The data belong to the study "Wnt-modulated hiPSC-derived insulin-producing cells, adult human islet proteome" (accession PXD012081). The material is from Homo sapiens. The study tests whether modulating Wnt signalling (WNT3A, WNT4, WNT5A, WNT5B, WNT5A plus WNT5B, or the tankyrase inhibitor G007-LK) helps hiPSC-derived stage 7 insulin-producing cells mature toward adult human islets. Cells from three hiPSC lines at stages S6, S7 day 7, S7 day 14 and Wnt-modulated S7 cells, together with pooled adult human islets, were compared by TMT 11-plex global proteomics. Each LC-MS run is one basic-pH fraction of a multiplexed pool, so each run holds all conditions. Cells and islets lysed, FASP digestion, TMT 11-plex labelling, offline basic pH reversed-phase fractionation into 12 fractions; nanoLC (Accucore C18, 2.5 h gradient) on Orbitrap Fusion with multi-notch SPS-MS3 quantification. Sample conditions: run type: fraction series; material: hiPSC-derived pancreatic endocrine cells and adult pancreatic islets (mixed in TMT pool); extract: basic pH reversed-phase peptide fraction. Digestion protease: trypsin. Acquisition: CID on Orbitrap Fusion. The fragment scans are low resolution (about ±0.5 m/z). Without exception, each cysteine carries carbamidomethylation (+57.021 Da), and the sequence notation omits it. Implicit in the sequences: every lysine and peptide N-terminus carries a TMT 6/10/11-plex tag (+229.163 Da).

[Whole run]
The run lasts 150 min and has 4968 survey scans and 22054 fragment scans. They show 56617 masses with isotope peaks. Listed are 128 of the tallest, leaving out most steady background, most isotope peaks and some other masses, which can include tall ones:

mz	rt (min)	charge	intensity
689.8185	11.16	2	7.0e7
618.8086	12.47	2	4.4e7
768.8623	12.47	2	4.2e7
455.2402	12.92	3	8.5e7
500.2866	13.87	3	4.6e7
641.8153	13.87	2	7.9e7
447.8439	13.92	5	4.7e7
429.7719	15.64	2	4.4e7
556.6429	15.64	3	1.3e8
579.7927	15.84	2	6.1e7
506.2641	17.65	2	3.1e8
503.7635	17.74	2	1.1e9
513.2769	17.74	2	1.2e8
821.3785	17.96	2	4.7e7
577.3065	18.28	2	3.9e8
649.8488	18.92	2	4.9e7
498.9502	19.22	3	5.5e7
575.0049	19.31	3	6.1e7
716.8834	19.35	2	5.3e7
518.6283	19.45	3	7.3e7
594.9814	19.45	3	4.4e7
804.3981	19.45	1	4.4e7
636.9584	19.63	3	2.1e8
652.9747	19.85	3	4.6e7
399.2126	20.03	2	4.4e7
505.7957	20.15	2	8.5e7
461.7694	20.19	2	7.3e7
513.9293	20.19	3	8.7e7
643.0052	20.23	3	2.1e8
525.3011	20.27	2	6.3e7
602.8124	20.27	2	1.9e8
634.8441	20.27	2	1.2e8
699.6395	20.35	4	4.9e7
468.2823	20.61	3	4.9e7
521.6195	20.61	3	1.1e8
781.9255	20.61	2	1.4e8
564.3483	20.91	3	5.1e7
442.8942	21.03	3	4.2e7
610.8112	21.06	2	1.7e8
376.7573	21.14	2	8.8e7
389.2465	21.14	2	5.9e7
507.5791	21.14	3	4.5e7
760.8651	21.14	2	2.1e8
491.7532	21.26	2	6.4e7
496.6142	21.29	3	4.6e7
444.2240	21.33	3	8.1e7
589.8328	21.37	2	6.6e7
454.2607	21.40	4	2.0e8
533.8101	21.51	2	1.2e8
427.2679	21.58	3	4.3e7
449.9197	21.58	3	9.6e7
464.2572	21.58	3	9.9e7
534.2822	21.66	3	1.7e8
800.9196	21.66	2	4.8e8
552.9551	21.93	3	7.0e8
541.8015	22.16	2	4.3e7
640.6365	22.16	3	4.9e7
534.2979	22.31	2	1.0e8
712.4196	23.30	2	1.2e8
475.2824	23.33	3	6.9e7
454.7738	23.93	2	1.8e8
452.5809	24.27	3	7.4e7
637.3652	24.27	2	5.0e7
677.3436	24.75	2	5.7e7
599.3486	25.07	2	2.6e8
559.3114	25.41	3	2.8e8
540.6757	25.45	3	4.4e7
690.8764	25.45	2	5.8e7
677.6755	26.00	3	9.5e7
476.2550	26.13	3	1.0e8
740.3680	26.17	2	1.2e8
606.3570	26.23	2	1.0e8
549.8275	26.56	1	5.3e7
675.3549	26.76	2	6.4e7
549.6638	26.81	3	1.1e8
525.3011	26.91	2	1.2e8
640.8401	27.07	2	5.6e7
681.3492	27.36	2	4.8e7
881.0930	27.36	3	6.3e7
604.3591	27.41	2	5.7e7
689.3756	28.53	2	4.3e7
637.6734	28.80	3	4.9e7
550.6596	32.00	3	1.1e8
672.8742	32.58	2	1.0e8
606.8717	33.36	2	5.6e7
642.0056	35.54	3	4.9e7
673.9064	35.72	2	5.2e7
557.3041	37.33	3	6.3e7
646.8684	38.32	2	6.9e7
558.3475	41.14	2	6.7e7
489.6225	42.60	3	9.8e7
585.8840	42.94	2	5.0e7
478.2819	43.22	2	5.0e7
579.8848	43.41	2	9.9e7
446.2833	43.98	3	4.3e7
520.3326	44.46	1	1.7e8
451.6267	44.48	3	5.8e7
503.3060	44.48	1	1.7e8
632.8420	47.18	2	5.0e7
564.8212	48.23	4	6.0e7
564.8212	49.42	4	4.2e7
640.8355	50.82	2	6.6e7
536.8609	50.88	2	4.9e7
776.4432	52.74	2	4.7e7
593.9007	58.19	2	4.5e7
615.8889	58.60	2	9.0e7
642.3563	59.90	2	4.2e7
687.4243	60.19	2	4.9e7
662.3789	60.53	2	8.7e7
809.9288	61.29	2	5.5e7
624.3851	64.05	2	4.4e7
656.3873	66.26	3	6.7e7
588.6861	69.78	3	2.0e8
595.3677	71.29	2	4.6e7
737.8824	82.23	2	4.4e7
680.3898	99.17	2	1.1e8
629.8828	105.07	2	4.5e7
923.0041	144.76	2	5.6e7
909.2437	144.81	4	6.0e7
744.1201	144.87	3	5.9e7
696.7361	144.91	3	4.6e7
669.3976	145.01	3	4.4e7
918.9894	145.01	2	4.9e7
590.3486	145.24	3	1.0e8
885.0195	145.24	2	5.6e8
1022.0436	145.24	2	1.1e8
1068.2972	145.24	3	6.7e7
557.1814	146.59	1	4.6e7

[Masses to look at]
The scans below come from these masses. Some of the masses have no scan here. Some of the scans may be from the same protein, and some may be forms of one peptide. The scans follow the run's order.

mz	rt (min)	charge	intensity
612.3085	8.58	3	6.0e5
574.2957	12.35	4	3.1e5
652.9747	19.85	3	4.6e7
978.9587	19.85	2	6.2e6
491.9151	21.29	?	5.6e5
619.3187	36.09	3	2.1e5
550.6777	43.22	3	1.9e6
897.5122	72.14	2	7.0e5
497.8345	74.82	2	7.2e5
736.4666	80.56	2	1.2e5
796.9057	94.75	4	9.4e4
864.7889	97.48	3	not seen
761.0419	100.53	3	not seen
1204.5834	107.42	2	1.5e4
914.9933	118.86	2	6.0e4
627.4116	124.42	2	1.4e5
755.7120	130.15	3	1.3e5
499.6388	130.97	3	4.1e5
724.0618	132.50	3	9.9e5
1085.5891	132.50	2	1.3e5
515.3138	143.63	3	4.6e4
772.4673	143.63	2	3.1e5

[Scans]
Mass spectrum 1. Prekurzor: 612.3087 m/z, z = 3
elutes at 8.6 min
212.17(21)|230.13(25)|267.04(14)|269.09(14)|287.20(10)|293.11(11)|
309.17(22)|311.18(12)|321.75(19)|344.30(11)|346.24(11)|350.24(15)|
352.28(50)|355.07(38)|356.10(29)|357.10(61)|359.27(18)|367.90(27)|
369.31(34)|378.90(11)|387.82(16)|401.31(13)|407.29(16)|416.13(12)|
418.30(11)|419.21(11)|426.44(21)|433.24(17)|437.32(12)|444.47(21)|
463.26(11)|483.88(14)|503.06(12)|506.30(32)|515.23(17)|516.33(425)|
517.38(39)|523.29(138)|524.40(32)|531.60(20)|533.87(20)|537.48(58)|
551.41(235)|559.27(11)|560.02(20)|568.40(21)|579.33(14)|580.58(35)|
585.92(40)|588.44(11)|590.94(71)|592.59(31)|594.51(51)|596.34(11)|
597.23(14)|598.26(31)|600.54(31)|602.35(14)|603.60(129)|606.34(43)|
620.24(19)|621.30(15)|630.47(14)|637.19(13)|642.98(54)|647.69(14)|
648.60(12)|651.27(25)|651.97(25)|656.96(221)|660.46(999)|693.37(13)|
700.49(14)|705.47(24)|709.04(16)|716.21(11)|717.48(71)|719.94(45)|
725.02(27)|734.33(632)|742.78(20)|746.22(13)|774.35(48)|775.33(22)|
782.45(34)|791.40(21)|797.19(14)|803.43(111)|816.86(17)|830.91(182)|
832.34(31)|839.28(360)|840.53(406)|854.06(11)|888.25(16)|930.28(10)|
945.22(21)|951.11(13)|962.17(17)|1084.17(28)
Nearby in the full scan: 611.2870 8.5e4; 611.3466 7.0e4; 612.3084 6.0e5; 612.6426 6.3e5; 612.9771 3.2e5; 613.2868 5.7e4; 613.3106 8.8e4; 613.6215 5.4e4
Top candidate: GGGDSGGGGGGRPNPGPPR, 0.99
Protein: APC membrane recruitment protein 2 (AMER2, Q8N7J2)
Peak assignments: 352.28 (y3-17), 369.31 (y3), 426.44 (y4), 506.30 (y5-17), 516.33 (b4), 517.38 (b4 iso1), 523.29 (y5), 524.40 (y5 iso1), 531.60 (y11(2+)), 551.41 (b12(2+)), 560.02 (y12(2+)), 603.60 (b5), 656.96 (b14(2+)), 660.46 (y15(2+) or b6), 705.47 (b15(2+)), 734.33 (y7), 774.35 (b8), 775.33 (b8 iso1), 782.45 (b17(2+)), 803.43 (a9), 830.91 (b18(2+))

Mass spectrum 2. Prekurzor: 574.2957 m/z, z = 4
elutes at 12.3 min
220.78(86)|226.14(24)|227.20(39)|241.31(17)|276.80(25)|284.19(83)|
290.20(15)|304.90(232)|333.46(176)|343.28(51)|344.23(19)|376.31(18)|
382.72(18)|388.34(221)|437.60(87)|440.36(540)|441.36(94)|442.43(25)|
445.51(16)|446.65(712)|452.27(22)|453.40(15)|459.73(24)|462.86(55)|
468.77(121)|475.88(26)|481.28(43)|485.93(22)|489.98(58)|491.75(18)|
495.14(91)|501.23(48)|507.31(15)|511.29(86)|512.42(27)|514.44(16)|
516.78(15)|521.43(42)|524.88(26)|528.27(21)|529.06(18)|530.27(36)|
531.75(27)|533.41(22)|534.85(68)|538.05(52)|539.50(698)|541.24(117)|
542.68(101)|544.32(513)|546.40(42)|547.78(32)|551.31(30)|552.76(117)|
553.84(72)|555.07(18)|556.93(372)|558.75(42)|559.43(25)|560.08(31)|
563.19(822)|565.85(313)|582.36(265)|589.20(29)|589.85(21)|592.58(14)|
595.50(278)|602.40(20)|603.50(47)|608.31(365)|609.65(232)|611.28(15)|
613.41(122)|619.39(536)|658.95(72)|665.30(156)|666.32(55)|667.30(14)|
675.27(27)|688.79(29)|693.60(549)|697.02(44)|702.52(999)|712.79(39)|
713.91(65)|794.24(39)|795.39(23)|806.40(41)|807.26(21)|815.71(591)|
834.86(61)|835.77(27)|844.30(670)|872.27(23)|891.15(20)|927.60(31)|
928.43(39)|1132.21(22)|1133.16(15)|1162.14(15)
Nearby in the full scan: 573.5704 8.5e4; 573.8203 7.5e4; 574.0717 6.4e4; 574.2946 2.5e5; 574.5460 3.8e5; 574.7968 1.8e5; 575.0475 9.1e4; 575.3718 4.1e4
Top candidate: NHAGGQRPDPGSPEGPAPPAR, 0.99
Protein: GTP-binding protein REM 2 (REM2, Q8IYK8)
Peak assignments: 220.78 (y4(2+)), 304.90 (y6(2+)), 333.46 (y7(2+)), 343.28 (y3), 440.36 (y4), 441.36 (y4 iso1), 446.65 (y9(2+)), 468.77 (b12(3+)), 489.98 (y10(2+)), 495.14 (y15-18(3+) or b13-18(3+)), 511.29 (y5), 512.42 (y5 iso1), 544.32 (b14(3+)), 595.50 (b16(3+)), 608.31 (y6), 609.65 (b4), 619.39 (b17(3+)), 658.95 (b11(2+)), 665.30 (y7), 693.60 (b12-18(2+)), 702.52 (b12(2+)), 815.71 (b14(2+)), 844.30 (b15(2+))

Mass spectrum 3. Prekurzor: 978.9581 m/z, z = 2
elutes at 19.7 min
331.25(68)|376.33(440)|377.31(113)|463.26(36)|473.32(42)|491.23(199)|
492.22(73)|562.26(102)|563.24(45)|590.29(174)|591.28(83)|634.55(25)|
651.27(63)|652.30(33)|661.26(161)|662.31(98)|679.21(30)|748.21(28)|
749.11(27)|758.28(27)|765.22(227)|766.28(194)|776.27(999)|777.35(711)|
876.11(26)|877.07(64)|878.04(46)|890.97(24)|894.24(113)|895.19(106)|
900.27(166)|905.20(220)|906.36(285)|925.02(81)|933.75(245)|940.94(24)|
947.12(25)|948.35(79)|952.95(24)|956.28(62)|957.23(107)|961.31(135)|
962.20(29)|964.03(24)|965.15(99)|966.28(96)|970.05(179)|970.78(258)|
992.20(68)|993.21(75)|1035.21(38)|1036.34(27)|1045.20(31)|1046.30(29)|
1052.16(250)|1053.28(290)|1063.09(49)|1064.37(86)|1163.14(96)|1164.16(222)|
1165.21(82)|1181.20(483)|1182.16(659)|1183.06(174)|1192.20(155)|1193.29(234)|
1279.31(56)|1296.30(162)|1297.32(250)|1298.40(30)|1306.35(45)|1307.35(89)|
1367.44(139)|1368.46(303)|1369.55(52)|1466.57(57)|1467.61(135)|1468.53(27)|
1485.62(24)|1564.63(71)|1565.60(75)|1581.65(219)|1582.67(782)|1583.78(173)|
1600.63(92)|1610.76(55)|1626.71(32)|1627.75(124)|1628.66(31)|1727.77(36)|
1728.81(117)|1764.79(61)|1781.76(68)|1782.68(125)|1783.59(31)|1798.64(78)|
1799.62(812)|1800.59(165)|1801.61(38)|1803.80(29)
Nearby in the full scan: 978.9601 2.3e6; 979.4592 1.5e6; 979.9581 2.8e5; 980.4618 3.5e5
Top candidate: TCVADESAENCDK, 0.99
Protein: Albumin (ALB, P02768)
Peak assignments: 331.25 (b1), 376.33 (y1), 377.31 (y1 iso1), 463.26 (a2), 491.23 (y2 or b2), 562.26 (a3), 590.29 (b3), 591.28 (b3 iso1), 651.27 (y3), 652.30 (y3 iso1), 661.26 (b4), 758.28 (b5-18), 765.22 (y4), 776.27 (b5), 894.24 (y5), 905.20 (b6), 948.35 (y6-17), 965.15 (y6), 970.05 (parent-18(2+)), 992.20 (b7), 1052.16 (y7), 1181.20 (y8), 1192.20 (b9), 1296.30 (y9), 1306.35 (b10), 1367.44 (y10), 1564.63 (b12-17), 1565.60 (b12-17 iso1), 1581.65 (b12), 1626.71 (y12)

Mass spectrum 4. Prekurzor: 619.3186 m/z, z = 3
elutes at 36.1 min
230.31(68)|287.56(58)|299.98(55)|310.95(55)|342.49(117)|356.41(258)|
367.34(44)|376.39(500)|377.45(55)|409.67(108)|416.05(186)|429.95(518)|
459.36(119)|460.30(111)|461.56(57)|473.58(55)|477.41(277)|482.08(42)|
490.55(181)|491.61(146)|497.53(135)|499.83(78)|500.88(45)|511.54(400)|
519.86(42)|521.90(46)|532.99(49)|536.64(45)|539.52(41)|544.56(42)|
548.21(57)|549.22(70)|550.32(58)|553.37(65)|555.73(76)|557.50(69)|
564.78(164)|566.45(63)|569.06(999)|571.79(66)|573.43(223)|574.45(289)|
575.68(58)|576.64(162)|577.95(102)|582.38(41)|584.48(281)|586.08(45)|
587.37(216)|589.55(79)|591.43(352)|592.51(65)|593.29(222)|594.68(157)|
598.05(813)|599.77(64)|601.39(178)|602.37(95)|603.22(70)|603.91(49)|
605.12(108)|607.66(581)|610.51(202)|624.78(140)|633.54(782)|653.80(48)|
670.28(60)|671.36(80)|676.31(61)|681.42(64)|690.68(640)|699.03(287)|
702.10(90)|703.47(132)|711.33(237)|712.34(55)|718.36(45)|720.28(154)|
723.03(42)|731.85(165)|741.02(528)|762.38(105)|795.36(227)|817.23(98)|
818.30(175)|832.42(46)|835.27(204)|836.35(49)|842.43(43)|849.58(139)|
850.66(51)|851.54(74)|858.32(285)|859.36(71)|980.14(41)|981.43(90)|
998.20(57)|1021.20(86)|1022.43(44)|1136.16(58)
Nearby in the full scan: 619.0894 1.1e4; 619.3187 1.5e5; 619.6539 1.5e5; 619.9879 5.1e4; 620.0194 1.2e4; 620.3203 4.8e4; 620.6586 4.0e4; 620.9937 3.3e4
Top candidate: HACIFYDENTK, 0.99
Protein: PHD finger protein 12 (PHF12, Q96QT6)
Peak assignments: 356.41 (b4(2+)), 367.34 (b1), 376.39 (y1), 377.45 (y1 iso1), 429.95 (b5(2+)), 459.36 (y2-18), 477.41 (y2), 499.83 (y6(2+)), 511.54 (b6(2+)), 569.06 (b7(2+)), 573.43 (y7(2+)), 591.43 (y3), 592.51 (y3 iso1), 598.05 (b3), 633.54 (b8(2+)), 690.68 (b9(2+)), 711.33 (b4), 712.34 (b4 iso1), 720.28 (y4), 731.85 (b10-18(2+)), 741.02 (b10(2+)), 835.27 (y5), 836.35 (y5 iso1), 858.32 (b5), 859.36 (b5 iso1)

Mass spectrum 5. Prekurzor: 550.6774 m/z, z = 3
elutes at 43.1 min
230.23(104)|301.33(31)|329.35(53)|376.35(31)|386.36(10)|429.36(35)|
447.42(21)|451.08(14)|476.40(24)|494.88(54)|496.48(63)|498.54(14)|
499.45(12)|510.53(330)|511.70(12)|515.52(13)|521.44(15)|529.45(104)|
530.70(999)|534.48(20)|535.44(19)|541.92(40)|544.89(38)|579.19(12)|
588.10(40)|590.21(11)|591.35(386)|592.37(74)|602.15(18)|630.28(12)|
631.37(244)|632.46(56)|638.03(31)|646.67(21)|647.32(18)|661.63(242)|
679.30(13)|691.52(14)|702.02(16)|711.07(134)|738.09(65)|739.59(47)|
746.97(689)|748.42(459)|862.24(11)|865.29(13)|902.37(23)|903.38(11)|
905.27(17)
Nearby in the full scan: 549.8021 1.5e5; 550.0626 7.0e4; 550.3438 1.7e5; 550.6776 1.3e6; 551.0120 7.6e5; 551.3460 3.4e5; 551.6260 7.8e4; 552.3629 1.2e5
Top candidate: VFDAKPSAK, 0.99
Protein: Heterogeneous nuclear ribonucleoprotein L-like (HNRNPLL, Q8WVV9)
Peak assignments: 301.33 (a1), 329.35 (b1), 376.35 (y1), 429.36 (y2-18), 447.42 (y2), 476.40 (b2), 494.88 (y5(2+)), 510.53 (b5(2+)), 530.70 (y6(2+)), 534.48 (y3), 588.10 (y7(2+)), 591.35 (b3), 592.37 (b3 iso1), 631.37 (y4), 632.46 (y4 iso1), 638.03 (b8(2+)), 661.63 (y8(2+))

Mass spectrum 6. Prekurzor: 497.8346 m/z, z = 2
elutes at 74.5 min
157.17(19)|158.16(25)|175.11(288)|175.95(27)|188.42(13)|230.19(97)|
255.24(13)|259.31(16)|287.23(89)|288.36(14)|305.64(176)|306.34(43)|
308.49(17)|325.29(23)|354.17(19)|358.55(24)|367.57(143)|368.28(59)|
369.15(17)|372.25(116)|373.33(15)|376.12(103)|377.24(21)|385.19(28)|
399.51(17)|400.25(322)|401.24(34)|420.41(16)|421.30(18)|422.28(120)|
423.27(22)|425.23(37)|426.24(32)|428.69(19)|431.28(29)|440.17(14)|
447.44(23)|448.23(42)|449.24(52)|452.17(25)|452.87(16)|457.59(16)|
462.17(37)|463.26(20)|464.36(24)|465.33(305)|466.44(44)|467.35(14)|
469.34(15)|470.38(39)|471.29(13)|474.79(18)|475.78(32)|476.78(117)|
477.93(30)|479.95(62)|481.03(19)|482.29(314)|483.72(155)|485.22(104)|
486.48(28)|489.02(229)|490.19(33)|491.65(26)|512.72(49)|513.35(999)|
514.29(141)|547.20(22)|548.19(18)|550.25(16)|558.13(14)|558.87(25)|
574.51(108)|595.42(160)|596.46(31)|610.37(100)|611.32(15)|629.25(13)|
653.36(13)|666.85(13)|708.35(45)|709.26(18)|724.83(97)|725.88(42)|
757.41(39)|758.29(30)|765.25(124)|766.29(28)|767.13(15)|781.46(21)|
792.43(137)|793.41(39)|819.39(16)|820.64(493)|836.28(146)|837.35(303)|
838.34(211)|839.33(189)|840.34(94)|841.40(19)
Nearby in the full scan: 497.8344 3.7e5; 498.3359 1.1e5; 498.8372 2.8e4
Top candidate: GILPPLR, 0.65 / GLLPPLR, 0.35
Protein: Zinc finger CCCH-type with G patch domain-containing protein (ZGPAT, Q8N5A5) (or a close relative)
Peak assignments for the first candidate: 158.16 (y1-17), 175.11 (y1), 287.23 (b1), 368.28 (y3-17), 369.15 (y3-17 iso1), 372.25 (a2), 385.19 (y3), 400.25 (b2), 401.24 (b2 iso1), 482.29 (y4), 485.22 (a3), 489.02 (parent-18(2+)), 513.35 (b3), 514.29 (b3 iso1), 595.42 (y5), 596.46 (y5 iso1), 610.37 (b4), 611.32 (b4 iso1), 820.64 (b6)

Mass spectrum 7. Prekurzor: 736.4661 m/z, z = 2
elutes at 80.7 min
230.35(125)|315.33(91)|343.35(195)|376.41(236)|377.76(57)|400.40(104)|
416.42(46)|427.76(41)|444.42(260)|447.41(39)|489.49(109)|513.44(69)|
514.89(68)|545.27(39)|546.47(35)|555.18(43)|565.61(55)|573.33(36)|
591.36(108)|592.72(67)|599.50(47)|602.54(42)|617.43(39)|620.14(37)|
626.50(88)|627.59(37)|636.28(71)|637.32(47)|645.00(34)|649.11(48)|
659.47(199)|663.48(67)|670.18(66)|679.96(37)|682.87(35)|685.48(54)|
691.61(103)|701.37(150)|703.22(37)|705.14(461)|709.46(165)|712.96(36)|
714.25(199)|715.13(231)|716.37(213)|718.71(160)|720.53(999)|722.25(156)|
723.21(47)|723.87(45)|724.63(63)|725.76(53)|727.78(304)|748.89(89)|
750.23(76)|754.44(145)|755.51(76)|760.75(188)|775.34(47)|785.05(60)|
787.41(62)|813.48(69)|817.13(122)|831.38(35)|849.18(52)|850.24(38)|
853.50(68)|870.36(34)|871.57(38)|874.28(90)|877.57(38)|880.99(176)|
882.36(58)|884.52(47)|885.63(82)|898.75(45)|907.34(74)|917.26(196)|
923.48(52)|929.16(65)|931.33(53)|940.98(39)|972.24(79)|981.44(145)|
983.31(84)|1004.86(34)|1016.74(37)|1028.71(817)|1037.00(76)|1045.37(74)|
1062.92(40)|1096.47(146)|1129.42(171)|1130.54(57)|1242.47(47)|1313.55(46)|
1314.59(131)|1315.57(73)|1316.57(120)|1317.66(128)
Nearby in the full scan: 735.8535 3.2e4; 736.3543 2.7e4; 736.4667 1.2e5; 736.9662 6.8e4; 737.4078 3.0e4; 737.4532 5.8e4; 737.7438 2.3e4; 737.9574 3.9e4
Top candidate: LTPGSQGLLK, 0.99
Protein: Zinc finger protein with KRAB and SCAN domains 4 (ZKSCAN4, Q969J2)
Peak assignments: 315.33 (a1), 343.35 (b1), 376.41 (y1), 416.42 (a2), 444.42 (b2), 489.49 (y2), 513.44 (a3), 602.54 (y3), 659.47 (y4), 685.48 (b5), 727.78 (parent-18(2+)), 813.48 (b6), 853.50 (b7-17), 1028.71 (y8)

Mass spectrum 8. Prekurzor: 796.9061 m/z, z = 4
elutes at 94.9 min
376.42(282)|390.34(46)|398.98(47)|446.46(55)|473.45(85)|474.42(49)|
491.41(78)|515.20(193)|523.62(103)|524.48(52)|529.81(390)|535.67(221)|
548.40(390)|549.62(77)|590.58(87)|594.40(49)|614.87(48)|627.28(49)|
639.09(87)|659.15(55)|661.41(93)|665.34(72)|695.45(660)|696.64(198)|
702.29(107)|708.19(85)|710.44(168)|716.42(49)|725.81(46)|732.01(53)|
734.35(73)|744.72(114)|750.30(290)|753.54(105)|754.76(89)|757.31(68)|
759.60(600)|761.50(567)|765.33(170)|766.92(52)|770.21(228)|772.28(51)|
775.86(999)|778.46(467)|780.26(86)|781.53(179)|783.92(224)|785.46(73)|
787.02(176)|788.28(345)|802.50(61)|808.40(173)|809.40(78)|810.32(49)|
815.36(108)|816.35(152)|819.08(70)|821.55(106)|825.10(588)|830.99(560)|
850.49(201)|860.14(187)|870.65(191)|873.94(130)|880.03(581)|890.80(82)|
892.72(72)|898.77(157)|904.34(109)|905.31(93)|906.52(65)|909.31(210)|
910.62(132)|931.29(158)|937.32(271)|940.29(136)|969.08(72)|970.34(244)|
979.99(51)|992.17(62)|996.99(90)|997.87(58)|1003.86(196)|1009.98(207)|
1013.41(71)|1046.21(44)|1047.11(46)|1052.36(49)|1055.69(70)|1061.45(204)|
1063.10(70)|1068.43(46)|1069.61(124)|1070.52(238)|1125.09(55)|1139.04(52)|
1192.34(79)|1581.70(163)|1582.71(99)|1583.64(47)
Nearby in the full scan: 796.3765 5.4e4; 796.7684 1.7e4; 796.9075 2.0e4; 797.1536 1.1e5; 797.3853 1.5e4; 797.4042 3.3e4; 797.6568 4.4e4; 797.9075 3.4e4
Compared with scan 3, this peptide measures about 1227.69 Da heavier. Recurring here: that scan's b4, b12 and y1.
Top candidate: TCVADESAENCDKSLHTLFGDK, 0.99
Protein: Albumin (ALB, P02768)
Peak assignments: 376.42 (y1), 548.40 (y3), 661.41 (b4), 695.45 (y4), 696.64 (y4 iso1), 759.60 (b16(3+)), 802.50 (y10(2+)), 808.40 (y5), 809.40 (y5 iso1), 830.99 (b18(3+)), 860.14 (y11(2+)), 880.03 (b19(3+)), 937.32 (b21(3+)), 940.29 (y12(2+)), 970.34 (b13(2+)), 996.99 (y13(2+)), 1581.70 (b12), 1582.71 (b12 iso1)

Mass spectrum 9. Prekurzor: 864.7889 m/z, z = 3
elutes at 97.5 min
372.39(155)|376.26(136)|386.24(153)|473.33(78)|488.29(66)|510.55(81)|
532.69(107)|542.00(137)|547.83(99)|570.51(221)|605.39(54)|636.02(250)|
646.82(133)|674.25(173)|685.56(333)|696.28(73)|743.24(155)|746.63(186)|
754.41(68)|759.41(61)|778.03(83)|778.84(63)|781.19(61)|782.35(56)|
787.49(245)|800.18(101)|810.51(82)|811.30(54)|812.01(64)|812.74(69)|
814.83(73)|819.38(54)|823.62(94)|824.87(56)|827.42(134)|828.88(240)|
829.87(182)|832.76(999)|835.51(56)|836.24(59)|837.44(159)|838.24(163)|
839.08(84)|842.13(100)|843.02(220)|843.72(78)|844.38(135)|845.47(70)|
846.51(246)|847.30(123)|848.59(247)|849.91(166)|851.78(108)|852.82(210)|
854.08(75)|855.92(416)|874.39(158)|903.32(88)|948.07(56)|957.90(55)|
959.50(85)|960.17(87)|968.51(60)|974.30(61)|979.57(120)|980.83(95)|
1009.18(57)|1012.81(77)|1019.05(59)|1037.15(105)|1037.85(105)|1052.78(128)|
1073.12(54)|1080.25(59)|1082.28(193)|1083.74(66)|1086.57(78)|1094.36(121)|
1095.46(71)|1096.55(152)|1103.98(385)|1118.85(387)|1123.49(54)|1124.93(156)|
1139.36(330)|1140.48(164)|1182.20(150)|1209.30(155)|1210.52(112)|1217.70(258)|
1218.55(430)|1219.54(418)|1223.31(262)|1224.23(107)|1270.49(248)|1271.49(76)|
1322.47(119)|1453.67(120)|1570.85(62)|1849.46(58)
Top candidate: NGSGELSYGEVMGPLEKPGGR, 0.99
Protein: Sal-like protein 2 (SALL2, Q9Y467)
Peak assignments: 386.24 (y4), 488.29 (b3), 636.02 (y10(2+)), 674.25 (b5), 685.56 (y11(2+)), 743.24 (y5), 746.63 (b13-18(2+)), 778.03 (y13(2+)), 874.39 (b7), 903.32 (y15(2+)), 960.17 (y16(2+)), 968.51 (y7-17), 1037.15 (b8), 1052.78 (y18(2+)), 1082.28 (y8), 1094.36 (b9), 1095.46 (b9 iso1), 1096.55 (y19(2+)), 1103.98 (b17(2+)), 1124.93 (y20(2+)), 1139.36 (y9), 1140.48 (y9 iso1), 1209.30 (b20(2+)), 1223.31 (b10), 1224.23 (b10 iso1), 1270.49 (y10), 1271.49 (y10 iso1), 1322.47 (b11), 1453.67 (b12)

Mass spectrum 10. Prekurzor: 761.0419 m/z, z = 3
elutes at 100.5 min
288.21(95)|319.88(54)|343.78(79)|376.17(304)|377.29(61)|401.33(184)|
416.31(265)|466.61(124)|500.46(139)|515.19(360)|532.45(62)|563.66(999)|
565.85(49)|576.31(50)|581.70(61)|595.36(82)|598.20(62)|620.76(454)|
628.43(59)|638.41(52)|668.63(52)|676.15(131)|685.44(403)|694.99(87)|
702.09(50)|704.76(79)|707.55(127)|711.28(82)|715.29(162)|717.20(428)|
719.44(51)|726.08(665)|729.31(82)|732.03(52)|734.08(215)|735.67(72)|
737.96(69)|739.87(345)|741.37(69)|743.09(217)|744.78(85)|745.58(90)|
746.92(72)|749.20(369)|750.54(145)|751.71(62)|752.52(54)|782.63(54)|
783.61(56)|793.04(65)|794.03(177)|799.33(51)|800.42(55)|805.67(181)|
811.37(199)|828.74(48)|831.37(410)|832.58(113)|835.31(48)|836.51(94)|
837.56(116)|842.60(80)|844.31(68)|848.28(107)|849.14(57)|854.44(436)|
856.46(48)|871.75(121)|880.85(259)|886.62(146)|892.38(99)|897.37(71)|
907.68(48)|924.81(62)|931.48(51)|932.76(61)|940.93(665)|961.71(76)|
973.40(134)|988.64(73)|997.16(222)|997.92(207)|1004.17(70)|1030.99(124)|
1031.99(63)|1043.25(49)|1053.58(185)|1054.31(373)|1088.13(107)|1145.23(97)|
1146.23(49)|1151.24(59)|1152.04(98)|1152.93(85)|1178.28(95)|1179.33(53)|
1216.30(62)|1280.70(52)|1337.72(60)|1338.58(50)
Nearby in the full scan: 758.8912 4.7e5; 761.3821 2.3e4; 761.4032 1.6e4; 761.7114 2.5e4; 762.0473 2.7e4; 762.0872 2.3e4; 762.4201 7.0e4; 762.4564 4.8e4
Top candidate: SVPGFNPDSM(ox)CESQVIIR, 0.99
Protein: DNA-directed RNA polymerase I subunit RPA1 (POLR1A, O95602)
Peak assignments: 288.21 (y2), 401.33 (y3), 416.31 (b2 or b6(2+)), 500.46 (y4), 565.85 (b9(2+)), 576.31 (y9(2+)), 628.43 (y5), 715.29 (y6), 717.20 (b5), 719.44 (b11(2+)), 726.08 (y12(2+)), 831.37 (b6), 844.31 (y7), 856.46 (y14(2+)), 940.93 (b15(2+)), 1054.31 (b17(2+))

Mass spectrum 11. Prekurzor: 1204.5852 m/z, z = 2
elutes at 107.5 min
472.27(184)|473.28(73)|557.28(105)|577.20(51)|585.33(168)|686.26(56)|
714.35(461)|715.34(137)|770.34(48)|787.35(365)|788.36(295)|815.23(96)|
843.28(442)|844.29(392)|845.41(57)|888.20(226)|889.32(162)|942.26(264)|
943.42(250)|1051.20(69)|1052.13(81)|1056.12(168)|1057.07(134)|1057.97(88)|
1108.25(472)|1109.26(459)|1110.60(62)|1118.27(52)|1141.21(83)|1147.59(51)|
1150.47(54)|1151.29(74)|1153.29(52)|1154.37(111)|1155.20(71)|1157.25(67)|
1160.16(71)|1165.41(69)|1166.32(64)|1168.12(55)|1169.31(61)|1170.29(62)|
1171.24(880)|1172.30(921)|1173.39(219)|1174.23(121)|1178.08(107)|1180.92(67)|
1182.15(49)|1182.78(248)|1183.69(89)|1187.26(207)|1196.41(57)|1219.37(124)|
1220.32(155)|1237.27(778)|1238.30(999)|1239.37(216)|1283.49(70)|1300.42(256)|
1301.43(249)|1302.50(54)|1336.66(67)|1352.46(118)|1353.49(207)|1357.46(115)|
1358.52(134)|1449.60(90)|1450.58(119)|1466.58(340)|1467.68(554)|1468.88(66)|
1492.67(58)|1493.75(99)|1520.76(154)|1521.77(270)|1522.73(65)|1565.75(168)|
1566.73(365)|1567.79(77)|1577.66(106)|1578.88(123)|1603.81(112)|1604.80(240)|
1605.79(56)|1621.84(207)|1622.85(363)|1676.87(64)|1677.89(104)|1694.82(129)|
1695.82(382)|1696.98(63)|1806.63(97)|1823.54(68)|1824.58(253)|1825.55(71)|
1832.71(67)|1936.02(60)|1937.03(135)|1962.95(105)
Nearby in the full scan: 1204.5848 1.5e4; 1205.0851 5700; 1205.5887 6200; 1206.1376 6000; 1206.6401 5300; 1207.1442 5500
Top candidate: GANLEEVNDEGYTPLMEAAR, 0.99
Protein: Ankyrin repeat and KH domain-containing protein 1 (ANKHD1, Q8IWZ3)
Peak assignments: 472.27 (b3), 473.28 (b3 iso1), 557.28 (a4), 577.20 (y5), 585.33 (b4), 686.26 (a5), 714.35 (b5), 715.34 (b5 iso1), 787.35 (y7), 815.23 (a6), 843.28 (b6), 888.20 (y8), 889.32 (y8 iso1), 942.26 (b7), 1051.20 (y9), 1056.12 (b8), 1057.07 (b8 iso1), 1108.25 (y10), 1153.29 (b9-18), 1154.37 (b9-17), 1155.20 (b9-17 iso1), 1171.24 (b9), 1219.37 (y11-18), 1220.32 (y11-17), 1237.27 (y11), 1283.49 (b10-17), 1300.42 (b10), 1301.43 (b10 iso1), 1352.46 (y12), 1357.46 (b11), 1466.58 (y13), 1565.75 (y14), 1806.63 (y16-17), 1823.54 (y16), 1962.95 (b16)

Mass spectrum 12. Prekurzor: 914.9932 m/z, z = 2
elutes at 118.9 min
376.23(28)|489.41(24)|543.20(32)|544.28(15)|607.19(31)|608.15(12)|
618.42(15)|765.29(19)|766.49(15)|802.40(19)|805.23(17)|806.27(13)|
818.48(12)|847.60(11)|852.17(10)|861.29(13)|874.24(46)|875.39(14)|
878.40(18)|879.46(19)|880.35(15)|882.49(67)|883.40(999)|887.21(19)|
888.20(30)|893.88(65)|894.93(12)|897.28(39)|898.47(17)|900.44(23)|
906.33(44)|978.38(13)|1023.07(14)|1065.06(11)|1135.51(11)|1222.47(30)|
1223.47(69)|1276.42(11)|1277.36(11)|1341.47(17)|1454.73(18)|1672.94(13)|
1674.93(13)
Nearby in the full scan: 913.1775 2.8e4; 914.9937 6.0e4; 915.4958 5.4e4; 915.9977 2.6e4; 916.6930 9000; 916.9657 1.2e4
Top candidate: DM(ox)DSGTVLFEIK, 0.90
Protein: Protein unc-119 homolog A (UNC119, Q13432)
Peak assignments: 376.23 (y1), 607.19 (b3), 608.15 (b3 iso1), 1222.47 (y9)

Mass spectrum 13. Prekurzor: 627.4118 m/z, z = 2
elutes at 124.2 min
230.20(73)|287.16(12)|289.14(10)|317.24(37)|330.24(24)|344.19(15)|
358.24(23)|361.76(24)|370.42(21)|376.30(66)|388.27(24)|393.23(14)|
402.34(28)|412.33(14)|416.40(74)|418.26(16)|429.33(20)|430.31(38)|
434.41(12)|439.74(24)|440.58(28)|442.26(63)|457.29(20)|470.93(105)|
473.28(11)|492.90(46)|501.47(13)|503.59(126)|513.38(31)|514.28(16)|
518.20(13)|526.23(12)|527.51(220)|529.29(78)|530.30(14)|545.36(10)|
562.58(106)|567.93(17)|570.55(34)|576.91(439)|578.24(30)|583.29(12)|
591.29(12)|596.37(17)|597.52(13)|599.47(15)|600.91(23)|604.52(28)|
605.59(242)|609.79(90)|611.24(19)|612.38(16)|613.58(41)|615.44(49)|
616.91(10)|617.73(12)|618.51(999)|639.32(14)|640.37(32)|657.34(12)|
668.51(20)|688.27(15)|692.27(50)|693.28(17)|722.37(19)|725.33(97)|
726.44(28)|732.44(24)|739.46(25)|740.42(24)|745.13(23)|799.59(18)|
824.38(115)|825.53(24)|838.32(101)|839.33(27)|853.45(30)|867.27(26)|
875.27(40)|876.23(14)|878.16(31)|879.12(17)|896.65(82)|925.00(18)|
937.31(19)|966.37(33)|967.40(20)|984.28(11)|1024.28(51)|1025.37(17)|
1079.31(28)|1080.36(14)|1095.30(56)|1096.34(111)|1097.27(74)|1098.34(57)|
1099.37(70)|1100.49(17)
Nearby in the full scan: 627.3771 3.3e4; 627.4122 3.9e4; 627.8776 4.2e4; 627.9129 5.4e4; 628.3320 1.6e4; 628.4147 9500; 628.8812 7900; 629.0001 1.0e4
Top candidate: SIPLVQVLR, 0.75 / SPVQVILLR, 0.20
Protein: Proprotein convertase subtilisin/kexin type 6 (PCSK6, P29122), if the peptide is right
Peak assignments for the first candidate: 317.24 (b1), 402.34 (a2), 430.31 (b2), 527.51 (b3), 618.51 (parent-18(2+)), 640.37 (b4), 739.46 (b5), 824.38 (y7), 825.53 (y7 iso1)

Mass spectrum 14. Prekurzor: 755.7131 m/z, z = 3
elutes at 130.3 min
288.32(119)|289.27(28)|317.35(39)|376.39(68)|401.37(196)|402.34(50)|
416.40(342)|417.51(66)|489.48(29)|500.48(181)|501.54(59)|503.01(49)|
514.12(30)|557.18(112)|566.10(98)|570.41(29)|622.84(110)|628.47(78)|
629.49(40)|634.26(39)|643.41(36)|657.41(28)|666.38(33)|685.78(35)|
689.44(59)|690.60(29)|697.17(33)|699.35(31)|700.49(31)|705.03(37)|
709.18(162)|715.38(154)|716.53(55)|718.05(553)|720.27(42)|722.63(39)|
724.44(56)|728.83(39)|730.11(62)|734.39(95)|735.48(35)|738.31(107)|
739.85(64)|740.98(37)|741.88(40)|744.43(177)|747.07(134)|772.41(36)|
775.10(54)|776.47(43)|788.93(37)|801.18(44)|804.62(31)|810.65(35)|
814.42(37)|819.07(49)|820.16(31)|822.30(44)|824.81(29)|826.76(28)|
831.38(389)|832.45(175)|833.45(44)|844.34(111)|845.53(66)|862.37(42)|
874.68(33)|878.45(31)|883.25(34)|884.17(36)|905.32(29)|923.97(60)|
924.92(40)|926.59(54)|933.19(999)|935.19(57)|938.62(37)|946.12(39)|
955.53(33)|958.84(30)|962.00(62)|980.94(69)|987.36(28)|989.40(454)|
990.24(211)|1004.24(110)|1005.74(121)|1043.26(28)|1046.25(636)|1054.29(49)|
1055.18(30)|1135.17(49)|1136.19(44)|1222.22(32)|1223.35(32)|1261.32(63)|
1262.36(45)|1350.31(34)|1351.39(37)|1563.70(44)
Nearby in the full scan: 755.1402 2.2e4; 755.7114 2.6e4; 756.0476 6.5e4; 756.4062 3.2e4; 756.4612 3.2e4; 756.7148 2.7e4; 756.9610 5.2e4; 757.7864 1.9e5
Against scan 10, this peptide measures about 15.99 Da lighter. The peaks in common include scan 10's b6, b9(2+), y2, y3, y4, y5, y6 and y7. Moved by the same mass, divided by the ion's charge: scan 10's b15(2+) to 933.19, b17(2+) to 1046.25, y12(2+) to 718.05.
Top candidate: SVPGFNPDSMCESQVIIR, 0.99
Protein: DNA-directed RNA polymerase I subunit RPA1 (POLR1A, O95602)
Peak assignments: 288.32 (y2), 317.35 (b1), 401.37 (y3), 402.34 (y3 iso1), 416.40 (b2), 417.51 (b2 iso1), 500.48 (y4), 501.54 (y4 iso1), 557.18 (b9-18(2+)), 566.10 (b9(2+)), 570.41 (b4), 628.47 (y5), 629.49 (y5 iso1), 709.18 (y12-18(2+)), 715.38 (y6), 716.53 (y6 iso1), 718.05 (y12(2+)), 775.10 (y13(2+)), 831.38 (b6), 832.45 (b6 iso1), 844.34 (y7), 845.53 (y7 iso1), 933.19 (b15(2+)), 989.40 (b16(2+)), 1046.25 (b17(2+))

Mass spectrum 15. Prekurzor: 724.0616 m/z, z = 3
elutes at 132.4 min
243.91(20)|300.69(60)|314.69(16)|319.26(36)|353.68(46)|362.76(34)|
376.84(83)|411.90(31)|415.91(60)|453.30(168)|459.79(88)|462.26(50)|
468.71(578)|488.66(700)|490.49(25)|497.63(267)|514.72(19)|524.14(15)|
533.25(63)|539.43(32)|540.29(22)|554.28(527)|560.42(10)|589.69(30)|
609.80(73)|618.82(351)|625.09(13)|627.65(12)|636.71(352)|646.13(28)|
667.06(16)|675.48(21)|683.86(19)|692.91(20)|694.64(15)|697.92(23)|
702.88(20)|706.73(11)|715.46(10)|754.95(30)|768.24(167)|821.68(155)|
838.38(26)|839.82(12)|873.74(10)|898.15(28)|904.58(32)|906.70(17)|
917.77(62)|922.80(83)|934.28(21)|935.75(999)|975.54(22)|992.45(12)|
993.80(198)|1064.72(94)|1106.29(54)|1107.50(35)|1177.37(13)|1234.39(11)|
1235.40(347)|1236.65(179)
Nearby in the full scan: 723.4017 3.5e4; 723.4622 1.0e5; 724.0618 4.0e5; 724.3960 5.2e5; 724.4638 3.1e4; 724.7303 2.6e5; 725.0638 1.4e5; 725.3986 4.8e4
Top candidate: SEYLVTALEPDSPYK, 0.99
Protein: Leucine-rich repeat transmembrane protein FLRT3 (FLRT3, Q9NZU0)
Peak assignments: 468.71 (y6(2+)), 488.66 (b7-18(2+)), 497.63 (b7(2+)), 533.25 (y7(2+)), 539.43 (y2), 554.28 (b8(2+)), 589.69 (y8(2+)), 618.82 (b9(2+)), 636.71 (y3), 675.48 (y10(2+)), 768.24 (b12(2+)), 821.68 (b5), 898.15 (b14(2+)), 917.77 (y6-18), 922.80 (b6), 935.75 (y6), 993.80 (b7), 1064.72 (y7)

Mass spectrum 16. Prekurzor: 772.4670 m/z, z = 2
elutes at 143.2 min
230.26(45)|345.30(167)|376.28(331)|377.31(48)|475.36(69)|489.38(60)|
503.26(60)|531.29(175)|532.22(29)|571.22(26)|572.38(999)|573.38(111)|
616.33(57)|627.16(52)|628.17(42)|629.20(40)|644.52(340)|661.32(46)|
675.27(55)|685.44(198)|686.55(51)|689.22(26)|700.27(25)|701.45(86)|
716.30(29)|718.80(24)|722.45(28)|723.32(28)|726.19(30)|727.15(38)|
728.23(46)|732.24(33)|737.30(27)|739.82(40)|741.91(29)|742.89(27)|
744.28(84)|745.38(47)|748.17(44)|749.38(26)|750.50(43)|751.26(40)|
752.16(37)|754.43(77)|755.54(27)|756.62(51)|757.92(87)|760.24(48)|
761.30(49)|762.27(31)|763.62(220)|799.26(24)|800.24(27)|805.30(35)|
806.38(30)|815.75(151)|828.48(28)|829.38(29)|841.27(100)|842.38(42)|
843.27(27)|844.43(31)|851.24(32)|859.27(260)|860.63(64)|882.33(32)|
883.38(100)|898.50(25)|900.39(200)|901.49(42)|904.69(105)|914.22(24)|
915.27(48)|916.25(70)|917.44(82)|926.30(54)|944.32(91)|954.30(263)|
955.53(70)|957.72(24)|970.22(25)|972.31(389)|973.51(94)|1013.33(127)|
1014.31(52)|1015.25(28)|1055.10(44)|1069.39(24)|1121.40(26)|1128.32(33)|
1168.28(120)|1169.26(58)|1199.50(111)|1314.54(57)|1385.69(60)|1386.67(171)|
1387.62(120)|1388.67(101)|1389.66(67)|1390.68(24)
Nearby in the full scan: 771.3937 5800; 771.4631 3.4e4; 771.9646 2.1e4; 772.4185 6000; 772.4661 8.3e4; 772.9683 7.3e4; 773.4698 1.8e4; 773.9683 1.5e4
Top candidate: DWLQSLPVK, 0.99
Protein: Leucine-rich repeat transmembrane protein FLRT3 (FLRT3, Q9NZU0)
Peak assignments: 345.30 (b1), 376.28 (y1), 377.31 (y1 iso1), 475.36 (y2), 503.26 (a2), 531.29 (b2), 532.22 (b2 iso1), 572.38 (y3), 573.38 (y3 iso1), 616.33 (a3), 644.52 (b3), 685.44 (y4), 686.55 (y4 iso1), 744.28 (a4), 763.62 (parent-18(2+)), 841.27 (b5-18), 859.27 (b5), 883.38 (y6-17), 900.39 (y6), 901.49 (y6 iso1), 954.30 (b6-18), 972.31 (b6), 973.51 (b6 iso1), 1013.33 (y7), 1014.31 (y7 iso1), 1069.39 (b7), 1199.50 (y8)

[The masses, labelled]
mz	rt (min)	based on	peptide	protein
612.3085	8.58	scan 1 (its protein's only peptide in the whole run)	GGGDSGGGGGGRPNPGPPR	AMER2 (rests on one peptide)
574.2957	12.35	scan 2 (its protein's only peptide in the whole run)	NHAGGQRPDPGSPEGPAPPAR	REM2 (rests on one peptide)
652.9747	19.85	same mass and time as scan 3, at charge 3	TCVADESAENCDK	ALB
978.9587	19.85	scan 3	TCVADESAENCDK	ALB
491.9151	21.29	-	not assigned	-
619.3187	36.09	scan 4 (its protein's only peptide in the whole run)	HACIFYDENTK	PHF12 (rests on one peptide)
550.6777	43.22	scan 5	VFDAKPSAK	HNRNPLL
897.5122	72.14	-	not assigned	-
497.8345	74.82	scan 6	GILPPLR (I or L uncertain)	ZGPAT (or a close relative)
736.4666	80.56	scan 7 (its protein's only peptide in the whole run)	LTPGSQGLLK	ZKSCAN4 (rests on one peptide)
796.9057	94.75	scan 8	TCVADESAENCDKSLHTLFGDK	ALB
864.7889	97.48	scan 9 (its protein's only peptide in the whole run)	NGSGELSYGEVMGPLEKPGGR	SALL2 (rests on one peptide)
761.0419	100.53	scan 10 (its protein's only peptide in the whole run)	SVPGFNPDSM(ox)CESQVIIR	POLR1A (rests on one peptide)
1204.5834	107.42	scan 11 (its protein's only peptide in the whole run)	GANLEEVNDEGYTPLMEAAR	ANKHD1 (rests on one peptide)
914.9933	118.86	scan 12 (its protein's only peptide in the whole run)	DM(ox)DSGTVLFEIK	UNC119 (rests on one peptide)
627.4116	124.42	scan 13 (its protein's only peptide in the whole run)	SIPLVQVLR (uncertain)	PCSK6, if the peptide is right (rests on one peptide)
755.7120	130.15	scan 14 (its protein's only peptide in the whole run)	SVPGFNPDSMCESQVIIR	POLR1A (rests on one peptide)
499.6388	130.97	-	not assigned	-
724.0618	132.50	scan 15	SEYLVTALEPDSPYK	FLRT3
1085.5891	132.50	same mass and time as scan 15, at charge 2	SEYLVTALEPDSPYK	FLRT3
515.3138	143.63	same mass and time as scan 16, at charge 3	DWLQSLPVK	FLRT3
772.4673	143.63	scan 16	DWLQSLPVK	FLRT3

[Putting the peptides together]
- Scans 3 and 8: 2 peptides of Albumin (ALB, P02768). These scans cover residues 76-97 of its 609 residues.
- Scans 15 and 16: 2 peptides of Leucine-rich repeat transmembrane protein FLRT3 (FLRT3, Q9NZU0). These scans cover residues 318-326 and 462-476 of its 649 residues.